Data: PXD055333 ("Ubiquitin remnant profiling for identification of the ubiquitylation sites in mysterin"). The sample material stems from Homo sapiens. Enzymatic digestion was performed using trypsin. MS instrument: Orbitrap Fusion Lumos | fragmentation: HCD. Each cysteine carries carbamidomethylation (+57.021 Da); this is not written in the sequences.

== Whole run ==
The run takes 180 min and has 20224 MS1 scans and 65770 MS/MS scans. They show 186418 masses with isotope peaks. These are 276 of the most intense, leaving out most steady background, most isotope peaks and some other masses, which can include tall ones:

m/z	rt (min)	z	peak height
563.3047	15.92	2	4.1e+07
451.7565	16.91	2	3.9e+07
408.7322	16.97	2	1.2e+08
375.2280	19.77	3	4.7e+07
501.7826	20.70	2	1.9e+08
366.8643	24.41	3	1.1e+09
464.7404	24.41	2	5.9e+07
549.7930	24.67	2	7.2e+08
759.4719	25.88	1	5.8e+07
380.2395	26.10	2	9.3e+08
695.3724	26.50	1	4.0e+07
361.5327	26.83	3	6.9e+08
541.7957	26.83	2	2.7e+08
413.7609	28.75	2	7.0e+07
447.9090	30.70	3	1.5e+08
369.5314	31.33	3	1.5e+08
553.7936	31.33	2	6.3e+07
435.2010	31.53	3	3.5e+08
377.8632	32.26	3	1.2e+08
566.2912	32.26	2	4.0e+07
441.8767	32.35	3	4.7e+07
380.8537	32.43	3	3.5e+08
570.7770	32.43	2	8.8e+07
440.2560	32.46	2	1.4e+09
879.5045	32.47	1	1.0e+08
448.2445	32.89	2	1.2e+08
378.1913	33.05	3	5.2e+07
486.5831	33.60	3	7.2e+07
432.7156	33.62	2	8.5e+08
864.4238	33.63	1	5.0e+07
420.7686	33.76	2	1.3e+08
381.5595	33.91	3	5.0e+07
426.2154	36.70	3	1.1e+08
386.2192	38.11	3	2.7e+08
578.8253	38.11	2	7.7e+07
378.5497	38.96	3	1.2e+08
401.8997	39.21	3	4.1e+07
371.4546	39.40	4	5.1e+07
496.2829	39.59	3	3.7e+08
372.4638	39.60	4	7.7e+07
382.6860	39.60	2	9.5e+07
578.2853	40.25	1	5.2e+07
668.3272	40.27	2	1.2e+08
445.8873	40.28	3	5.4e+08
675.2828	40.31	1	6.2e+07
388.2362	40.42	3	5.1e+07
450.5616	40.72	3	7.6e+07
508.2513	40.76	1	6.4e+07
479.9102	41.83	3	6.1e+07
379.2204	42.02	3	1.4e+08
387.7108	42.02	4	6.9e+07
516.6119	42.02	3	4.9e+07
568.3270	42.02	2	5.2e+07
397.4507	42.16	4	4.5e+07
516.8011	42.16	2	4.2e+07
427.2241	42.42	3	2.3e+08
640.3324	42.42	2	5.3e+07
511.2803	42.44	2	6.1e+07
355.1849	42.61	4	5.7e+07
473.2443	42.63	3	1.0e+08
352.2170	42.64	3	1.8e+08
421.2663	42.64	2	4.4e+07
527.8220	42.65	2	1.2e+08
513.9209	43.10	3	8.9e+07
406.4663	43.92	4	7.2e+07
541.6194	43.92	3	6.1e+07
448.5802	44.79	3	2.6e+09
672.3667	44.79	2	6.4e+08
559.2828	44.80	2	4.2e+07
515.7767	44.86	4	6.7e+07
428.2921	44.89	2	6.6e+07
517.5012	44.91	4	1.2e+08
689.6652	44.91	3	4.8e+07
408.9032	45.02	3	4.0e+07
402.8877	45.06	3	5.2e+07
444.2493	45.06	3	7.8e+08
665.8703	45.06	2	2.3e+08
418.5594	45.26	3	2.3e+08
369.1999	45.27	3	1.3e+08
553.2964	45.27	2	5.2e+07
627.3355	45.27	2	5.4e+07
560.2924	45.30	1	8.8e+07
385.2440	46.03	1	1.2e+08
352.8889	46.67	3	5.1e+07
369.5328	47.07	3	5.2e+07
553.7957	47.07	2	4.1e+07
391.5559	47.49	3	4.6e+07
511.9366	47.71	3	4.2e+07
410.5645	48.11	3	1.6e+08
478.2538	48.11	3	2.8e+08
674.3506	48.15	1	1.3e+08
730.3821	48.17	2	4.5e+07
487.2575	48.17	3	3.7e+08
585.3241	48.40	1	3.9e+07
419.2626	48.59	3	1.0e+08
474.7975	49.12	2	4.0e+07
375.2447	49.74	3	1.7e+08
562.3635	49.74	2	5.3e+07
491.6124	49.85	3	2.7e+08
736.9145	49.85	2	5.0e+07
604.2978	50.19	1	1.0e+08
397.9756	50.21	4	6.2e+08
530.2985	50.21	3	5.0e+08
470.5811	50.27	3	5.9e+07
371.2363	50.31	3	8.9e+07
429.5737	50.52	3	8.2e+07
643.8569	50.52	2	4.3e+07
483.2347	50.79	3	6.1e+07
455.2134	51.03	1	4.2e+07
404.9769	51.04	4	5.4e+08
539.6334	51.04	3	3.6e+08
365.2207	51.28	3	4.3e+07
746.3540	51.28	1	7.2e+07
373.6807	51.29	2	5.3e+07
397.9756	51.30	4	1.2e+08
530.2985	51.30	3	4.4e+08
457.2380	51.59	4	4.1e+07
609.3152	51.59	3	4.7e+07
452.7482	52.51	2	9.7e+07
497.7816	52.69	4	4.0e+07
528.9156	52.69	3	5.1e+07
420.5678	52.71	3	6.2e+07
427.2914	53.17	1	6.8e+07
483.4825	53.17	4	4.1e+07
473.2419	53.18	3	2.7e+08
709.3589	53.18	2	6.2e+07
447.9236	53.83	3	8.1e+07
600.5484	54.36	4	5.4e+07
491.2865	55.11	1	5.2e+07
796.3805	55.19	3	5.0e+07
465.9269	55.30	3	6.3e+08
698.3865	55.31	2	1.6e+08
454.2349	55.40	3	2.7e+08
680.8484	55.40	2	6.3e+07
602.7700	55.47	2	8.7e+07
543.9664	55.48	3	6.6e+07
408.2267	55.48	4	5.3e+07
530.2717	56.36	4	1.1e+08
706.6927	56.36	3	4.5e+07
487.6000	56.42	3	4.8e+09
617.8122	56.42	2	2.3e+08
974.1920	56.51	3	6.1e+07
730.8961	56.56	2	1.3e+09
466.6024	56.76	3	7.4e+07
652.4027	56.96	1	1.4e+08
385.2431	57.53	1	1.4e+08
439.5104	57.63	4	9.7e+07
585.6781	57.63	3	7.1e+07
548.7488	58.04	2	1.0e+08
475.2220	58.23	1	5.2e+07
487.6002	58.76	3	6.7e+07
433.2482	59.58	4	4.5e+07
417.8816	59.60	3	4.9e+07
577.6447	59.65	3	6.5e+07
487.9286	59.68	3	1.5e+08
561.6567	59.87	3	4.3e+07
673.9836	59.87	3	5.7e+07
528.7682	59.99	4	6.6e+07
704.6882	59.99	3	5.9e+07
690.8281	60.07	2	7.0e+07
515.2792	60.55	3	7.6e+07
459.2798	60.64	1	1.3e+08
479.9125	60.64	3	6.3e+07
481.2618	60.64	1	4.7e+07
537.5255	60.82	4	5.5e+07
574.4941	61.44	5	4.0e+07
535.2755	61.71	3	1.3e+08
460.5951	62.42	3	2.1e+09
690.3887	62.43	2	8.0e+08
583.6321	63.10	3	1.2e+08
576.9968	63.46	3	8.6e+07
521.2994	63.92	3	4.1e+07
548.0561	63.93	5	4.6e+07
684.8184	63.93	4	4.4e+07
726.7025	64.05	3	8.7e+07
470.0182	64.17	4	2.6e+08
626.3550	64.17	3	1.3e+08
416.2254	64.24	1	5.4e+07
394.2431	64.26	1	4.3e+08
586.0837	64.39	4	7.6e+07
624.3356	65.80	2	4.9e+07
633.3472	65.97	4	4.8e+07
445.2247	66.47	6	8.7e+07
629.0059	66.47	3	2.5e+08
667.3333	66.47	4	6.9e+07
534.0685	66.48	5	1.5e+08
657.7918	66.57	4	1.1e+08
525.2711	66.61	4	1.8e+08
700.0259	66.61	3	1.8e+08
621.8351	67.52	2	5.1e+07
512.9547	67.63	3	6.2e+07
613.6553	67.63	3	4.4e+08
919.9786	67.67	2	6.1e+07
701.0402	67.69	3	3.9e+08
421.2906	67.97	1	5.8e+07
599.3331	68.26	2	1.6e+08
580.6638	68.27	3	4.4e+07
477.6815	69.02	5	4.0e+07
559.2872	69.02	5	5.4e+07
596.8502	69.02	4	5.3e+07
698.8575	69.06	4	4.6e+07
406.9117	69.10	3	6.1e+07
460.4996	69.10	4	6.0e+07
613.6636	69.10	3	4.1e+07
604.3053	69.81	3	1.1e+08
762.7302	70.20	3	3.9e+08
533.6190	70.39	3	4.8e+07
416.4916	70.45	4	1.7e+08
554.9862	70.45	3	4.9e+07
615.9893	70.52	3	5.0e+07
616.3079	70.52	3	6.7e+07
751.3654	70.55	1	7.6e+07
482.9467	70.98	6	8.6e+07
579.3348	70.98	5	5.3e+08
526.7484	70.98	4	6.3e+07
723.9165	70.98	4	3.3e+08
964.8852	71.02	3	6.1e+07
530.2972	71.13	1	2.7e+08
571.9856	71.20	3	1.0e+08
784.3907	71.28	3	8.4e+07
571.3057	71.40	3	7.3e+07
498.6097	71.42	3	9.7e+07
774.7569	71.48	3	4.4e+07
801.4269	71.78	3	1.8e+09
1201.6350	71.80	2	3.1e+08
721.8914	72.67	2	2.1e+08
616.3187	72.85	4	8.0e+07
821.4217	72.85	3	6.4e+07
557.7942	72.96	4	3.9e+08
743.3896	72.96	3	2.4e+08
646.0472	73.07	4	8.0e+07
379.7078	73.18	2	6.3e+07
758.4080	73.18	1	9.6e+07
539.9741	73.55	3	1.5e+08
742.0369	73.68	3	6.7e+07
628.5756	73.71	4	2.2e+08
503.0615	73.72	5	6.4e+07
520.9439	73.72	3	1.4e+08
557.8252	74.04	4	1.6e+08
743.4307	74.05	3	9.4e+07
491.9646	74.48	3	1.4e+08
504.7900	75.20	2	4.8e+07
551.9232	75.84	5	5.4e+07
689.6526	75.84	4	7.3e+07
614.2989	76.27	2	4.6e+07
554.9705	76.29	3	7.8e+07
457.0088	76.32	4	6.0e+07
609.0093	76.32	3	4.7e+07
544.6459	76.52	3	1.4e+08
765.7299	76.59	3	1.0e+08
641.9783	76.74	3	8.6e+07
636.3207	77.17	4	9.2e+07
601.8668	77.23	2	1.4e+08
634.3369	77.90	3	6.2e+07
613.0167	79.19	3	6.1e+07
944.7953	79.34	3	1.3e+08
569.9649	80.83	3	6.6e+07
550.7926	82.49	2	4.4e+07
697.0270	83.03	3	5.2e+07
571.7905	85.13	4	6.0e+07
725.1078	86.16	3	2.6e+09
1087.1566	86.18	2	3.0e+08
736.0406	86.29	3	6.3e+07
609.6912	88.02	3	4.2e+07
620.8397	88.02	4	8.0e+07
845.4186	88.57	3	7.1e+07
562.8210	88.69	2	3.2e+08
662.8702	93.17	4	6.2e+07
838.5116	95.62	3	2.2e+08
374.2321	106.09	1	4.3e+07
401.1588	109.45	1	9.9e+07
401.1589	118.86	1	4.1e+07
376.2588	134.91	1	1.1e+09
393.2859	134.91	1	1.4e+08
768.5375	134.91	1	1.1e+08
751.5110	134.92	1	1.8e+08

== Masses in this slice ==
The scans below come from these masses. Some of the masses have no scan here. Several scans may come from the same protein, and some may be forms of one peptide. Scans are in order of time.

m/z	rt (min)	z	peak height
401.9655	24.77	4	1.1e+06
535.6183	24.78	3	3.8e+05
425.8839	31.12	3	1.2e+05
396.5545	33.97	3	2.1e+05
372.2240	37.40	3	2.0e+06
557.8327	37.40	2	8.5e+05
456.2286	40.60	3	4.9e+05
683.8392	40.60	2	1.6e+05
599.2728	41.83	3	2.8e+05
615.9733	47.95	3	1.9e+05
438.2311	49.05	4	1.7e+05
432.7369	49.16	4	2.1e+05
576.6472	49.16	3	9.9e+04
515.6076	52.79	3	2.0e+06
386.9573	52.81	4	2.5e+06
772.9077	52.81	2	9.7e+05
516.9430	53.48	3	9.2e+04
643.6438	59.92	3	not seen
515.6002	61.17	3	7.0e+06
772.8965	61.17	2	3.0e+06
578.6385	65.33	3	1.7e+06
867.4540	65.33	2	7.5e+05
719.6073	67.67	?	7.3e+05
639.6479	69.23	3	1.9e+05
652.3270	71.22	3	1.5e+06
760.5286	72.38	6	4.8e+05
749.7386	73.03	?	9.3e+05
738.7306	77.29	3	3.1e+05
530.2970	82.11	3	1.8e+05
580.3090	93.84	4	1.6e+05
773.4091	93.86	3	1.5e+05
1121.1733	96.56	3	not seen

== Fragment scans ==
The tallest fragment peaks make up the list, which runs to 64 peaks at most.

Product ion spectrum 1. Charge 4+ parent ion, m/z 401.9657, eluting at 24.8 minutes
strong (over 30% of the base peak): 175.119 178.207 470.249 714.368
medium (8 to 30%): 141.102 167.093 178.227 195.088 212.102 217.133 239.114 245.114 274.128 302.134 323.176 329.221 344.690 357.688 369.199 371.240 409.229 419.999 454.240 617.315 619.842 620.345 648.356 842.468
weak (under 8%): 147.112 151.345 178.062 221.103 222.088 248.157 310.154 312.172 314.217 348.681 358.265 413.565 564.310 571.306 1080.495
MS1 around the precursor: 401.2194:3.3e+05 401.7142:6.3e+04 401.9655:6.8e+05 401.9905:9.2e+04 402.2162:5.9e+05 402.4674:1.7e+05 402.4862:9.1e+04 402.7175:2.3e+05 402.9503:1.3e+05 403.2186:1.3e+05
Interpretation: ATHPNK(gg)KPFTGHR
Confidence: good
Alternatives: ATHPNKK(gg)PFTGHR (speculative)
The fragments leave the site open.
From: E3 ubiquitin-protein ligase Midline-1 (MID1, O15344)
Identified fragments, assuming the first:
| m/z | ion |
|---|---|
| 167.093 | int. GH-CO |
| 175.119 | y1 |
| 195.088 | int. GH |
| 212.102 | int. PN |
| 221.103 | int. TH-H2O |
| 239.114 | int. TH |
| 310.154 | b3 |
| 312.172 | y2 |
| 348.681 | y6-H2O++ |
| 357.688 | y6++ |
| 369.199 | y3 |
| 371.240 | int. K(gg)K |
| 454.240 | int. PNK(gg) |
| 470.249 | y4 |
| 617.315 | y5 |
| 648.356 | y10++ |
| 714.368 | y6 |
| 842.468 | y7 |

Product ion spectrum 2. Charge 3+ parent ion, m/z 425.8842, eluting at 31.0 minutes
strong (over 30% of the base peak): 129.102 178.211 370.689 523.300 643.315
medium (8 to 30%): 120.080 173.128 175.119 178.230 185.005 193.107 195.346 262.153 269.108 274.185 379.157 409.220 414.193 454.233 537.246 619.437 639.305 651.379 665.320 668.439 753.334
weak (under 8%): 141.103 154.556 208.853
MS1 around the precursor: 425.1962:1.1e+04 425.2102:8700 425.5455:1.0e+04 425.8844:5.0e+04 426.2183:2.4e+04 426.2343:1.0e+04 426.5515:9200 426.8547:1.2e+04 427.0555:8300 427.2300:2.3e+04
Interpretation: HMQK(gg)NPPGPR
Confidence: good
From: Zinc finger CCCH-type antiviral protein 1 (ZC3HAV1, Q7Z2W4)
Identified fragments:
| m/z | ion |
|---|---|
| 175.119 | y1 |
| 262.153 | y5++ |
| 269.108 | b2 |
| 379.157 | b3-H2O |
| 409.220 | y4-NH3 |
| 523.300 | y5 |
| 639.305 | b4 |

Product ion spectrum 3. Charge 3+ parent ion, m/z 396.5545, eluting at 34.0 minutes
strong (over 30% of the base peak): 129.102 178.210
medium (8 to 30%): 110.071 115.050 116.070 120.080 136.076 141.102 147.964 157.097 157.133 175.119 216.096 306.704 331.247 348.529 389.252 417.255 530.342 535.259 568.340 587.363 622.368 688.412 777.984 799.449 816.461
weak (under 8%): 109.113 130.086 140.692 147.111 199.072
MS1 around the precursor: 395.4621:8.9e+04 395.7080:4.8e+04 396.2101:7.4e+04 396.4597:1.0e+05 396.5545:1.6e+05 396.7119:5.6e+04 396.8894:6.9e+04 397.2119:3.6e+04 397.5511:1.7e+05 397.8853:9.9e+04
Interpretation: GVTNQTGLK(gg)R
Confidence: firm
From: Probable U3 small nucleolar RNA-associated protein 11 (UTP11, Q9Y3A2)
Identified fragments:
| m/z | ion |
|---|---|
| 129.102 | a2 |
| 157.097 | b2 |
| 175.119 | y1 |
| 216.096 | int. TN |
| 417.255 | y2 |
| 530.342 | y3 |
| 587.363 | y4 |
| 688.412 | y5 |
| 799.449 | y6-NH3 |

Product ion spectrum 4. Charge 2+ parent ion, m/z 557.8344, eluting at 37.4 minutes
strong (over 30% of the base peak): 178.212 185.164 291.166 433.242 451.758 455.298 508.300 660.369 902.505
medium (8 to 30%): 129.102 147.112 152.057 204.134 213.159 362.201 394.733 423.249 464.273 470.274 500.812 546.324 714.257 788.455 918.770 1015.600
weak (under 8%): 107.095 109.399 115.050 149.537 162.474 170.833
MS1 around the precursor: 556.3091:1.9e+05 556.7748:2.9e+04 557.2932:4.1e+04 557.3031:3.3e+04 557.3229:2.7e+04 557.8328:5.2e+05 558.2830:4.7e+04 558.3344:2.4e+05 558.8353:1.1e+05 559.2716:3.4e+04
Interpretation: VLK(gg)NIAASGK
Confidence: firm
From: Glycogen phosphorylase, liver form (PYGL, P06737)
Identified fragments:
| m/z | ion |
|---|---|
| 129.102 | y1-H2O |
| 147.112 | y1 |
| 185.164 | a2 |
| 204.134 | y2 |
| 213.159 | b2 |
| 291.166 | y3 |
| 362.201 | y4 |
| 433.242 | y5 |
| 451.758 | y8++ |
| 455.298 | b3 |
| 470.274 | int. LK(gg)N |
| 508.300 | y9++ |
| 546.324 | y6 |
| 660.369 | y7 |
| 902.505 | y8 |
| 1015.600 | y9 |

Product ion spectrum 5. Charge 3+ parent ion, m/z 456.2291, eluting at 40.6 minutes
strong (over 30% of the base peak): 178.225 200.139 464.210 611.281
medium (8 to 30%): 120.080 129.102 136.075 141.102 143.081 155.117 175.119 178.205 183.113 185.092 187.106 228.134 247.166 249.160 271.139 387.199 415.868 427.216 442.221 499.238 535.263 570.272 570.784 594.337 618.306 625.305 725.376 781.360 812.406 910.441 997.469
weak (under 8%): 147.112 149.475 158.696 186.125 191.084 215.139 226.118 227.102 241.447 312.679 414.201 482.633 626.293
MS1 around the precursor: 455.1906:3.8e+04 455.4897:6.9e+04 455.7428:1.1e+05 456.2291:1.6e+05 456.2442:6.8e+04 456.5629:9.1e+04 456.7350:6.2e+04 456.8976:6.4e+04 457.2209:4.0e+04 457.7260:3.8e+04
Interpretation: NIAASGK(gg)FSSDR
Confidence: firm
From: Glycogen phosphorylase, liver form (PYGL, P06737)
Identified fragments:
| m/z | ion |
|---|---|
| 120.080 | immonium F |
| 143.081 | int. AA |
| 175.119 | y1 |
| 200.139 | a2 |
| 228.134 | b2 |
| 387.199 | int. SGK(gg) |
| 427.216 | y6++ |
| 464.210 | y4 |
| 499.238 | y8++ |
| 570.272 | y10++ |
| 611.281 | y5 |
| 618.306 | y11-NH3++ |
| 910.441 | y7 |
| 997.469 | y8 |

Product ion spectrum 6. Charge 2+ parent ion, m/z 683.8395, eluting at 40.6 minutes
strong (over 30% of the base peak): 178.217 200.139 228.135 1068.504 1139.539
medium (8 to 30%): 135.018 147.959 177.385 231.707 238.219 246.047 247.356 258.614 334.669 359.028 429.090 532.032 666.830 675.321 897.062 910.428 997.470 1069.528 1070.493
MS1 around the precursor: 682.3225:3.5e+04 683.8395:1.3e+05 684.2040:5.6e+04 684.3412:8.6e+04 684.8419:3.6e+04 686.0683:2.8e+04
The same neutral mass as scan 5, in a different charge state and at about the same time. The peaks in common include scan 5's b2, y7 and y8.
Interpretation: NIAASGK(gg)FSSDR
Confidence: good
From: Glycogen phosphorylase, liver form (PYGL, P06737)
Identified fragments:
| m/z | ion |
|---|---|
| 200.139 | a2 |
| 228.135 | b2 |
| 675.321 | precursor-NH3++ |
| 910.428 | y7 |
| 997.470 | y8 |
| 1068.504 | y9 |
| 1139.539 | y10 |

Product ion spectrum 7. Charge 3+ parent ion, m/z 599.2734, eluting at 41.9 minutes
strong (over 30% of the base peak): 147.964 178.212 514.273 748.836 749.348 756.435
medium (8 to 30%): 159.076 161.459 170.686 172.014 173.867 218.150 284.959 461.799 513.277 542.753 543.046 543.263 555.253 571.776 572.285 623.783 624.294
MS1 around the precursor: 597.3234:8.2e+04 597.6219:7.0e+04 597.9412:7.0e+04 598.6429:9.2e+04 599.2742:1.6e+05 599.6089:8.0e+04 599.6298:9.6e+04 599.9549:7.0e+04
Interpretation: DAIYSHK(gg)NCPYDAK
Confidence: fair
Alternatives: DAIYSHKNCPYDAK(gg) (speculative)
The fragments leave the site open.
From: Zinc finger CCCH-type antiviral protein 1 (ZC3HAV1, Q7Z2W4)
Identified fragments, assuming the first:
| m/z | ion |
|---|---|
| 159.076 | a2 |
| 218.150 | y2 |
| 555.253 | y8++ |
| 623.783 | y9++ |
| 748.836 | y11++ |

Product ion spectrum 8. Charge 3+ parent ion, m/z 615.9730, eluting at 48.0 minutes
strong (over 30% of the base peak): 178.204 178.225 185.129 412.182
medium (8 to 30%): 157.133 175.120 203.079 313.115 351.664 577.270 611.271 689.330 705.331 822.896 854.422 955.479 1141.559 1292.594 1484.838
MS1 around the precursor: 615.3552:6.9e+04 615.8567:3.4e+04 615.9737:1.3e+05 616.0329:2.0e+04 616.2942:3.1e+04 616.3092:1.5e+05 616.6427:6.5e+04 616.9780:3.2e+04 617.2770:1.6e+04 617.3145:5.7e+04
Interpretation: LAQQIANCK(gg)QCIER
Confidence: good
From: E3 ubiquitin-protein ligase Midline-1 (MID1, O15344)
Identified fragments:
| m/z | ion |
|---|---|
| 157.133 | a2 |
| 175.120 | y1 |
| 185.129 | b2 |
| 577.270 | y4 |
| 611.271 | y8++ |
| 705.331 | y5 |
| 822.896 | y12-NH3++ |
| 1141.559 | b9 |
| 1292.594 | y9 |

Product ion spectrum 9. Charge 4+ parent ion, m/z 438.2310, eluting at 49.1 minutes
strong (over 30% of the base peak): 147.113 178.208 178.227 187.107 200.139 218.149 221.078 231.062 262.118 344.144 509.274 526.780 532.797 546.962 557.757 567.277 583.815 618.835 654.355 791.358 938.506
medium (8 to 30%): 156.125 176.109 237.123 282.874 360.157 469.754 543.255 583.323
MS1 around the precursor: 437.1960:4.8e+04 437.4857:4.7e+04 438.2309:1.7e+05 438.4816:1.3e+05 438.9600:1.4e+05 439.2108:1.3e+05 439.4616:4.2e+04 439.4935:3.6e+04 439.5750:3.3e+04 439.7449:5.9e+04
Interpretation: IDDVAALDK(gg)KGYEAK
Confidence: fair
Alternatives: IDDVAALDKK(gg)GYEAK (speculative)
The fragments leave the site open.
From: Glycogen phosphorylase, liver form (PYGL, P06737)
Identified fragments, assuming the first:
| m/z | ion |
|---|---|
| 147.113 | y1 |
| 200.139 | y2-H2O |
| 218.149 | y2 |
| 344.144 | b3 |
| 526.780 | y8++ |
| 567.277 | y5 |
| 583.323 | y9++ |
| 583.815 | b10-NH3++ |
| 618.835 | y10++ |
| 654.355 | y11++ |

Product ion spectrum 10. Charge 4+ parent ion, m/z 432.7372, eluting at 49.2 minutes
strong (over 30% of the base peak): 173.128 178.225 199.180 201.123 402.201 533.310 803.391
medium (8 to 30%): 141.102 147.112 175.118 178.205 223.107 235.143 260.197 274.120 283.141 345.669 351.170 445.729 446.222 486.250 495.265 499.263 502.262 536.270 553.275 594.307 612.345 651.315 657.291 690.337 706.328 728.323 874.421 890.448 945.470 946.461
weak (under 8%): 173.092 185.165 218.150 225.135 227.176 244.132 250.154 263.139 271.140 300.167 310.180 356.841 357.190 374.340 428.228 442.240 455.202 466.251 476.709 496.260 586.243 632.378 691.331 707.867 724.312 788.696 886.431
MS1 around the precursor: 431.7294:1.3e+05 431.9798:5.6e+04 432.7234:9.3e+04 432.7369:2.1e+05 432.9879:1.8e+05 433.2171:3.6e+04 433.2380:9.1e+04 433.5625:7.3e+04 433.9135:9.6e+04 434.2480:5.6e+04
Interpretation: TVIIGGK(gg)AAPGYHMAK
Confidence: firm
From: Glycogen phosphorylase, liver form (PYGL, P06737)
Identified fragments:
| m/z | ion |
|---|---|
| 147.112 | y1 |
| 173.128 | a2 |
| 201.123 | b2 |
| 218.150 | y2 |
| 357.190 | int. GGK(gg) |
| 402.201 | y7++ |
| 428.228 | precursor-H2O++++ |
| 442.240 | int. GK(gg)AA |
| 455.202 | int. PGYH |
| 486.250 | y4 |
| 586.243 | int. PGYHM |
| 594.307 | y10++ |
| 651.315 | y12++ |
| 706.328 | y6 |
| 707.867 | y13++ |
| 803.391 | y7 |
| 874.421 | y8 |
| 945.470 | y9 |

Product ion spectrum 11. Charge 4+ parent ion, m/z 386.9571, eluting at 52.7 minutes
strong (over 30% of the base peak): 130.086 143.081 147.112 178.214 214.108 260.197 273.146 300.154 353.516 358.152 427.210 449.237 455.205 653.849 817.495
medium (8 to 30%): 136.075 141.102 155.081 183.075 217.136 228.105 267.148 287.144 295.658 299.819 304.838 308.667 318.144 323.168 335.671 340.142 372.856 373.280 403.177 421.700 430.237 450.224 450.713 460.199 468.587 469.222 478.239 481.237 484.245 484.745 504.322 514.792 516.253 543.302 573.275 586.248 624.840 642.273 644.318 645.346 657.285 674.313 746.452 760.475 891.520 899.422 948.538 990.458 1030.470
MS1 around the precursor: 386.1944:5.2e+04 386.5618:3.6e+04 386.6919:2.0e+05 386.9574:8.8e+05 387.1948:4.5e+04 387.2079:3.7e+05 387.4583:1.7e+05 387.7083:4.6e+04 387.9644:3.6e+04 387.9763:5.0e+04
Interpretation: AAPGYHMAK(gg)MIIK
Confidence: firm
From: Glycogen phosphorylase, liver form (PYGL, P06737)
Identified fragments:
| m/z | ion |
|---|---|
| 130.086 | y1-NH3 |
| 136.075 | immonium Y |
| 143.081 | b2 |
| 147.112 | y1 |
| 260.197 | y2 |
| 318.144 | int. PGY |
| 340.142 | int. HMA |
| 358.152 | int. GYH |
| 373.280 | y3 |
| 455.205 | int. PGYH |
| 504.322 | y4 |
| 543.302 | y8++ |
| 586.248 | int. PGYHM |
| 624.840 | y9++ |
| 657.285 | int. PGYHMA |
| 746.452 | y5 |
| 817.495 | y6 |
| 948.538 | y7 |

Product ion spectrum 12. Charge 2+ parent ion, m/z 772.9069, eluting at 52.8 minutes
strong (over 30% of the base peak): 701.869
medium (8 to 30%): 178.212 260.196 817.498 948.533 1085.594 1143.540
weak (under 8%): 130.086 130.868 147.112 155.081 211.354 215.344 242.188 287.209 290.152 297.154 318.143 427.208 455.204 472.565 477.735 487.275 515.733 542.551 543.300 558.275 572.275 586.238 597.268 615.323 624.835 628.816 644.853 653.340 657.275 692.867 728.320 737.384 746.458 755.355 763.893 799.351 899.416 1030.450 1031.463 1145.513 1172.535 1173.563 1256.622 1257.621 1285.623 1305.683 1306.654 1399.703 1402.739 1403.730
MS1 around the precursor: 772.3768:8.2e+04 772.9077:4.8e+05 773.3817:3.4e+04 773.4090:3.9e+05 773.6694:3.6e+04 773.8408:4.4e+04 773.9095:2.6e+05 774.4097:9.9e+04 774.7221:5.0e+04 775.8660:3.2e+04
Same neutral mass as scan 11, in a different charge state and at about the same time. Shared peaks include that scan's y1, y2, y5, y6, y7, y8++ and y9++.
Interpretation: AAPGYHMAK(gg)MIIK
Confidence: firm
From: Glycogen phosphorylase, liver form (PYGL, P06737)
Identified fragments:
| m/z | ion |
|---|---|
| 130.086 | y1-NH3 |
| 147.112 | y1 |
| 155.081 | int. PG |
| 242.188 | y2-H2O |
| 260.196 | y2 |
| 297.154 | b4 |
| 318.143 | int. PGY |
| 455.204 | int. PGYH |
| 543.300 | y8++ |
| 597.268 | b6 |
| 624.835 | y9++ |
| 653.340 | y10++ |
| 701.869 | y11++ |
| 728.320 | b7 |
| 737.384 | y12++ |
| 746.458 | y5 |
| 763.893 | precursor-H2O++ |
| 799.351 | b8 |
| 817.498 | y6 |
| 948.533 | y7 |
| 1085.594 | y8 |
| 1172.535 | b10 |
| 1257.621 | a11 |
| 1285.623 | b11 |
| 1305.683 | y10 |
| 1402.739 | y11 |

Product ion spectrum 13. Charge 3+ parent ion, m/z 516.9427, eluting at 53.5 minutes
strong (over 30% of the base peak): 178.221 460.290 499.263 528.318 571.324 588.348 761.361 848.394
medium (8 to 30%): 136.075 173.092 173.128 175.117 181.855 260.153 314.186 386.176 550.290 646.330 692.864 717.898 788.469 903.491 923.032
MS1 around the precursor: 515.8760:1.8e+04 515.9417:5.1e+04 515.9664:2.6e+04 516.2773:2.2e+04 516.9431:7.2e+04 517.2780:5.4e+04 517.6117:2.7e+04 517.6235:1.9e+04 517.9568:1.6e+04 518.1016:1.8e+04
Interpretation: RNDIFDSLQK(gg)AK
Confidence: good
Alternatives: RNDIFDSLQKAK(gg) (speculative)
The fragments leave the site open.
From: Exopolyphosphatase PRUNE1 (PRUNE1, Q86TP1)
Identified fragments, assuming the first:
| m/z | ion |
|---|---|
| 314.186 | int. K(gg)A |
| 386.176 | b3 |
| 460.290 | y3 |
| 499.263 | b4 |
| 571.324 | y4-NH3 |
| 588.348 | y4 |
| 646.330 | b5 |
| 692.864 | b11-H2O++ |
| 761.361 | b6 |
| 788.469 | y6 |
| 848.394 | b7 |
| 903.491 | y7 |

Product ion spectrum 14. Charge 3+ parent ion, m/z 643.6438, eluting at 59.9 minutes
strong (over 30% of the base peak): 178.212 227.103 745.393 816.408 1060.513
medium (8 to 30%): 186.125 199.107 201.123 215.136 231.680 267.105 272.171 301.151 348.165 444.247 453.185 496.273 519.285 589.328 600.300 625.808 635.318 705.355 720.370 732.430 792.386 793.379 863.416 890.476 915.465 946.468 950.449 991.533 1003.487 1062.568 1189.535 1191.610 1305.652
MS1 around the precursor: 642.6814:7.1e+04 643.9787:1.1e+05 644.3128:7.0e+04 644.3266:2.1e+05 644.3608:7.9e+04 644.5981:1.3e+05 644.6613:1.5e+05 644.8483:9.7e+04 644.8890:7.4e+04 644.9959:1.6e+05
Interpretation: HEWIGK(gg)NSASWALCR
Confidence: good
From: E3 ubiquitin-protein ligase Midline-1 (MID1, O15344)
Identified fragments:
| m/z | ion |
|---|---|
| 267.105 | b2 |
| 453.185 | b3 |
| 705.355 | y5 |
| 792.386 | y6 |
| 863.416 | y7 |
| 950.449 | y8 |

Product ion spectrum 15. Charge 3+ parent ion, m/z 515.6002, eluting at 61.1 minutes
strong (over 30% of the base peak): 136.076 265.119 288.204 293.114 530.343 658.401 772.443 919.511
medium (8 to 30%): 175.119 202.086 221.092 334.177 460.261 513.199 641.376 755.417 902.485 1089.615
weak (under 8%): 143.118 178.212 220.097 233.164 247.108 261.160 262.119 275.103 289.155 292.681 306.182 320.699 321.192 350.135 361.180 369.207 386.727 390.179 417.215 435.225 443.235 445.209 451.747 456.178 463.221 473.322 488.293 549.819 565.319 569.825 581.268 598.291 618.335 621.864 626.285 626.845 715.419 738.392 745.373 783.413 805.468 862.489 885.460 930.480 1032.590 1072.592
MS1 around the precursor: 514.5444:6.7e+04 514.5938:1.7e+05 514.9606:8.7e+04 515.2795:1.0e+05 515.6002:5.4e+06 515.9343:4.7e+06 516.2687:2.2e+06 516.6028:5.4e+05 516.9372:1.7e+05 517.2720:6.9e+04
Interpretation: YEYGIFNQK(gg)IR
Confidence: firm
From: Glycogen phosphorylase, liver form (PYGL, P06737)
Identified fragments:
| m/z | ion |
|---|---|
| 136.076 | immonium Y |
| 175.119 | y1 |
| 221.092 | int. YG |
| 233.164 | int. IF-CO |
| 261.160 | int. IF |
| 262.119 | int. FN |
| 265.119 | a2 |
| 275.103 | b2-H2O |
| 288.204 | y2 |
| 293.114 | b2 |
| 321.192 | y4-NH3++ |
| 334.177 | int. YGI |
| 350.135 | int. EYG |
| 386.727 | y5++ |
| 390.179 | int. FNQ |
| 451.747 | y6-NH3++ |
| 456.178 | b3 |
| 460.261 | y6++ |
| 463.221 | int. EYGI |
| 513.199 | b4 |
| 530.343 | y3 |
| 598.291 | a5 |
| 618.335 | y9-NH3++ |
| 626.285 | b5 |
| 626.845 | y9++ |
| 641.376 | y4-NH3 |
| 658.401 | y4 |
| 755.417 | y5-NH3 |
| 772.443 | y5 |
| 902.485 | y6-NH3 |
| 919.511 | y6 |
| 1032.590 | y7 |
| 1072.592 | y8-NH3 |
| 1089.615 | y8 |

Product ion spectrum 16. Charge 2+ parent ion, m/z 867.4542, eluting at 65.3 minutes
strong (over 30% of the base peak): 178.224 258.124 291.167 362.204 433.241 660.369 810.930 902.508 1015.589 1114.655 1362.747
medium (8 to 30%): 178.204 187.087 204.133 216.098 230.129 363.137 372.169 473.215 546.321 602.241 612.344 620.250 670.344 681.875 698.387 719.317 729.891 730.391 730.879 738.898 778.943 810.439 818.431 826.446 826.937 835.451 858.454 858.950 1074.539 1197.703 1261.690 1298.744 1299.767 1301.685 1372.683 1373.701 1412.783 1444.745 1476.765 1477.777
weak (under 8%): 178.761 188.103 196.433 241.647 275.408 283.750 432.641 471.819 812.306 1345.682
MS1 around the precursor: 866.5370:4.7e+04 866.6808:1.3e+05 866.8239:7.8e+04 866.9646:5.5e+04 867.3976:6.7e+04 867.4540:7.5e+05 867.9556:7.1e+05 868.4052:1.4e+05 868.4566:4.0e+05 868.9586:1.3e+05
Against scan 4, this peptide measures about 619.24 Da heavier. Shared peaks include scan 4's y2, y3, y4, y5, y6, y7, y8 and y9. Shifted by that mass: that scan's b3 to 1074.539 (b8 here).
Interpretation: AWNTM(ox)VLK(gg)NIAASGK
Confidence: firm
From: Glycogen phosphorylase, liver form (PYGL, P06737)
Identified fragments:
| m/z | ion |
|---|---|
| 188.103 | int. NT-CO |
| 204.133 | y2 |
| 216.098 | int. NT |
| 230.129 | a2 |
| 258.124 | b2 |
| 291.167 | y3 |
| 362.204 | y4 |
| 372.169 | b3 |
| 433.241 | y5 |
| 473.215 | b4 |
| 546.321 | y6 |
| 602.241 | b5-H2O |
| 620.250 | b5 |
| 660.369 | y7 |
| 681.875 | y12++ |
| 719.317 | b6 |
| 729.891 | y13-H2O++ |
| 730.391 | y13-NH3++ |
| 738.898 | y13++ |
| 835.451 | precursor-CH4SO++ |
| 858.454 | precursor-H2O++ |
| 858.950 | precursor-NH3++ |
| 902.508 | y8 |
| 1015.589 | y9 |
| 1074.539 | b8 |
| 1114.655 | y10 |
| 1197.703 | y11-CH4SO |
| 1261.690 | y11 |
| 1298.744 | y12-CH4SO |
| 1301.685 | b10 |
| 1362.747 | y12 |
| 1412.783 | y13-CH4SO |
| 1476.765 | y13 |
| 1477.777 | y13 M+1 |

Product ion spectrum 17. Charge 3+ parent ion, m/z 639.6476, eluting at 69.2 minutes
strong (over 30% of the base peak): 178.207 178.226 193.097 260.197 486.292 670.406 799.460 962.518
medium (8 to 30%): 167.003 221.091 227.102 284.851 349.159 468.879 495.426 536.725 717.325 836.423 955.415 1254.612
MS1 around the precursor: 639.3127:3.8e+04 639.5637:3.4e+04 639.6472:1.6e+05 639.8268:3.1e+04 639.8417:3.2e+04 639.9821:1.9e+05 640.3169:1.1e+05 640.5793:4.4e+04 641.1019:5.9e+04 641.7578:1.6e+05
Interpretation: GYEAK(gg)EYYEALPELK
Confidence: firm
From: Glycogen phosphorylase, liver form (PYGL, P06737)
Identified fragments:
| m/z | ion |
|---|---|
| 193.097 | a2 |
| 221.091 | b2 |
| 227.102 | int. PE |
| 260.197 | y2 |
| 486.292 | y4 |
| 670.406 | y6 |
| 799.460 | y7 |
| 955.415 | b7 |
| 962.518 | y8 |
| 1254.612 | y10 |

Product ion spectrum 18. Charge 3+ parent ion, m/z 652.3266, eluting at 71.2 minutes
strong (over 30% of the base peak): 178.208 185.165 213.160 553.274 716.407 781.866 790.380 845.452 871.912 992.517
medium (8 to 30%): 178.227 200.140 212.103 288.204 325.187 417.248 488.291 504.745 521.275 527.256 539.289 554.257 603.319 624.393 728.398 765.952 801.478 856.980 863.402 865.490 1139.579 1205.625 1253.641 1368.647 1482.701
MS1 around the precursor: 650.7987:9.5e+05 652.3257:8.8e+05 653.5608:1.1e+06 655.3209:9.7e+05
Interpretation: VLYPNDNFFEGK(gg)ELR
Confidence: firm
From: Glycogen phosphorylase, liver form (PYGL, P06737) (or a close relative)
Identified fragments:
| m/z | ion |
|---|---|
| 185.165 | a2 |
| 212.103 | int. PN |
| 213.160 | b2 |
| 288.204 | y2 |
| 417.248 | y3 |
| 527.256 | y12+++ |
| 716.407 | y5 |
| 781.866 | y12-NH3++ |
| 790.380 | y12++ |
| 845.452 | y6 |
| 863.402 | y13-NH3++ |
| 871.912 | y13++ |
| 992.517 | y7 |
| 1139.579 | y8 |
| 1253.641 | y9 |
| 1368.647 | y10 |
| 1482.701 | y11 |

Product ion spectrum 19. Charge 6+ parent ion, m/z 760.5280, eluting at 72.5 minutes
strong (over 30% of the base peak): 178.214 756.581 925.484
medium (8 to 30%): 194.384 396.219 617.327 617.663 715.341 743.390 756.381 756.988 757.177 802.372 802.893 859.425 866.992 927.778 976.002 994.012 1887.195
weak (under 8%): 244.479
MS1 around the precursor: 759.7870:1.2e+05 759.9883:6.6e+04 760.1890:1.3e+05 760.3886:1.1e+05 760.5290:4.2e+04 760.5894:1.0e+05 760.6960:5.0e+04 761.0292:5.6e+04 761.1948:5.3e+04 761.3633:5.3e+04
Interpretation: not identified

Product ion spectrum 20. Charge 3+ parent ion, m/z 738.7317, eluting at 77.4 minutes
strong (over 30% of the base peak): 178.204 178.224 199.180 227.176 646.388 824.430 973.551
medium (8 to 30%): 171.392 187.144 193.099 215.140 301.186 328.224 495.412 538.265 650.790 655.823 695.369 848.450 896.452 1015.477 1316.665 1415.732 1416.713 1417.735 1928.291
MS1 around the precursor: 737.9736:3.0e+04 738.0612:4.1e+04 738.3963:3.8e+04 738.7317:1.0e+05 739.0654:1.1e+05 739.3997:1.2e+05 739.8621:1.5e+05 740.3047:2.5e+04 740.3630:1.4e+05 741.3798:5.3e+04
Interpretation: LITSVADVVNNDPMVGSK(gg)LK
Confidence: good
From: Glycogen phosphorylase, liver form (PYGL, P06737)
Identified fragments:
| m/z | ion |
|---|---|
| 199.180 | a2 |
| 227.176 | b2 |
| 328.224 | b3 |
| 646.388 | y5 |
| 973.551 | y8 |
| 1316.665 | y11 |
| 1415.732 | y12 |

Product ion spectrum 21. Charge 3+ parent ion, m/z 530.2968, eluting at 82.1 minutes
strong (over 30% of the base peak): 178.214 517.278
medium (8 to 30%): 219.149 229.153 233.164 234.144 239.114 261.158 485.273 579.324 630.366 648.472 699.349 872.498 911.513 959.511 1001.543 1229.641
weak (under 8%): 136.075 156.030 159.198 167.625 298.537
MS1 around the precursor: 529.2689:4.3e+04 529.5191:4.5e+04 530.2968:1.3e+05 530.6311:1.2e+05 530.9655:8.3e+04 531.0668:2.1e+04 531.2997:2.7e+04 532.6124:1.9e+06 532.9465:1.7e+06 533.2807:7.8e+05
Interpretation: IFVDIEK(gg)LPWSK
Confidence: firm
From: Glycogen phosphorylase, liver form (PYGL, P06737)
Identified fragments:
| m/z | ion |
|---|---|
| 233.164 | a2 |
| 234.144 | y2 |
| 261.158 | b2 |
| 485.273 | int. IEK(gg) |
| 517.278 | y4 |
| 630.366 | y5 |
| 872.498 | y6 |
| 959.511 | b7 |
| 1001.543 | y7 |
| 1229.641 | y9 |

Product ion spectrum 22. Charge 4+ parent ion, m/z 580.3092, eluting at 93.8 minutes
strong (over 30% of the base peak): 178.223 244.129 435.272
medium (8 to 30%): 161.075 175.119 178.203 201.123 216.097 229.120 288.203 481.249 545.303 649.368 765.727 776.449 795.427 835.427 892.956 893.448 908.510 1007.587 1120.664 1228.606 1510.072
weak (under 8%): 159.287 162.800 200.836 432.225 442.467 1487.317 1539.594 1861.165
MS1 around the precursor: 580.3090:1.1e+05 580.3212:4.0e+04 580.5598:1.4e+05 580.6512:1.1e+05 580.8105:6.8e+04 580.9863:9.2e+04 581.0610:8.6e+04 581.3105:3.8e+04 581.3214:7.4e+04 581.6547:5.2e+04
Interpretation: DLSQLTK(gg)LHSFLGDDVFLR
Confidence: good
From: Glycogen phosphorylase, liver form (PYGL, P06737)
Identified fragments:
| m/z | ion |
|---|---|
| 175.119 | y1 |
| 201.123 | a2 |
| 229.120 | b2 |
| 288.203 | y2 |
| 435.272 | y3 |
| 649.368 | y5 |
| 835.427 | b14++ |
| 892.956 | b15++ |

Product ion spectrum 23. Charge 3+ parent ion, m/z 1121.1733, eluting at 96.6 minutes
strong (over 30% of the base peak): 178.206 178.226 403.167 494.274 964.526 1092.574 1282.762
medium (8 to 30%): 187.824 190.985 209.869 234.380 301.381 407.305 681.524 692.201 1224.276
Interpretation: CLELEEMMEEQGYEEQQIQEK(gg)VATFR
Confidence: tentative
From: Serine/arginine repetitive matrix protein 2 (SRRM2, Q9UQ35), if the peptide is right
Identified fragments:
| m/z | ion |
|---|---|
| 403.167 | b3 |
| 494.274 | y4 |
| 964.526 | y7 |
| 1092.574 | y8 |

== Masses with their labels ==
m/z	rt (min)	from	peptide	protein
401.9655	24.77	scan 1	ATHPNK(gg)KPFTGHR (site uncertain)	MID1
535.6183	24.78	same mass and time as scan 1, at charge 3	ATHPNK(gg)KPFTGHR (site uncertain)	MID1
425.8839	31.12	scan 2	HMQK(gg)NPPGPR	ZC3HAV1
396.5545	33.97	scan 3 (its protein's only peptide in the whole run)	GVTNQTGLK(gg)R	UTP11 (rests on one peptide)
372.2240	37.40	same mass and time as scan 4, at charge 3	VLK(gg)NIAASGK	PYGL
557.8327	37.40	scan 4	VLK(gg)NIAASGK	PYGL
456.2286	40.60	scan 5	NIAASGK(gg)FSSDR	PYGL
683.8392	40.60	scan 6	NIAASGK(gg)FSSDR	PYGL
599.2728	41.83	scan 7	DAIYSHK(gg)NCPYDAK (site uncertain)	ZC3HAV1
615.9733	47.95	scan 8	LAQQIANCK(gg)QCIER	MID1
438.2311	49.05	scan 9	IDDVAALDK(gg)KGYEAK (site uncertain)	PYGL
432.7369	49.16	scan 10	TVIIGGK(gg)AAPGYHMAK	PYGL
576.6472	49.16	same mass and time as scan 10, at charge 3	TVIIGGK(gg)AAPGYHMAK	PYGL
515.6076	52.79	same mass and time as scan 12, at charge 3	AAPGYHMAK(gg)MIIK	PYGL
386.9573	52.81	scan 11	AAPGYHMAK(gg)MIIK	PYGL
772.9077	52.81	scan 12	AAPGYHMAK(gg)MIIK	PYGL
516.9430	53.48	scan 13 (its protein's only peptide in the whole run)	RNDIFDSLQK(gg)AK (site uncertain)	PRUNE1 (rests on one peptide)
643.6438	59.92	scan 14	HEWIGK(gg)NSASWALCR	MID1
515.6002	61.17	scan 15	YEYGIFNQK(gg)IR	PYGL
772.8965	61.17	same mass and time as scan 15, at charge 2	YEYGIFNQK(gg)IR	PYGL
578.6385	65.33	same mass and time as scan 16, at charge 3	AWNTM(ox)VLK(gg)NIAASGK	PYGL
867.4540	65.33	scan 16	AWNTM(ox)VLK(gg)NIAASGK	PYGL
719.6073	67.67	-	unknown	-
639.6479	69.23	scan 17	GYEAK(gg)EYYEALPELK	PYGL
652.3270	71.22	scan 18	VLYPNDNFFEGK(gg)ELR	PYGL (or a close relative)
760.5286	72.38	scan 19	unknown	-
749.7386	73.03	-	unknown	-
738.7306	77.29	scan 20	LITSVADVVNNDPMVGSK(gg)LK	PYGL
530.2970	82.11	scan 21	IFVDIEK(gg)LPWSK	PYGL
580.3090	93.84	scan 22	DLSQLTK(gg)LHSFLGDDVFLR	PYGL
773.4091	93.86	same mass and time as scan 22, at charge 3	DLSQLTK(gg)LHSFLGDDVFLR	PYGL
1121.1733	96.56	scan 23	CLELEEMMEEQGYEEQQIQEK(gg)VATFR (uncertain)	SRRM2, if the peptide is right

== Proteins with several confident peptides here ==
- Scans 1, 8 and 14: 3 peptides of E3 ubiquitin-protein ligase Midline-1 (MID1, O15344). These scans cover residues 148-160, 295-308 and 565-579 of its 667 residues.
- Scans 2 and 7: 2 peptides of Zinc finger CCCH-type antiviral protein 1 (ZC3HAV1, Q7Z2W4). These scans cover residues 223-232 and 823-836 of its 902 residues.
- Scans 4, 5, 6, 9, 10, 11, 12, 15, 16, 17, 18, 20, 21 and 22: 12 peptides of Glycogen phosphorylase, liver form (PYGL, P06737). These scans cover residues 162-172, 279-293, 353-364, 515-533, 603-642, 716-740 and 797-816 of its 847 residues. 1 of the peptides could also come from a close relative.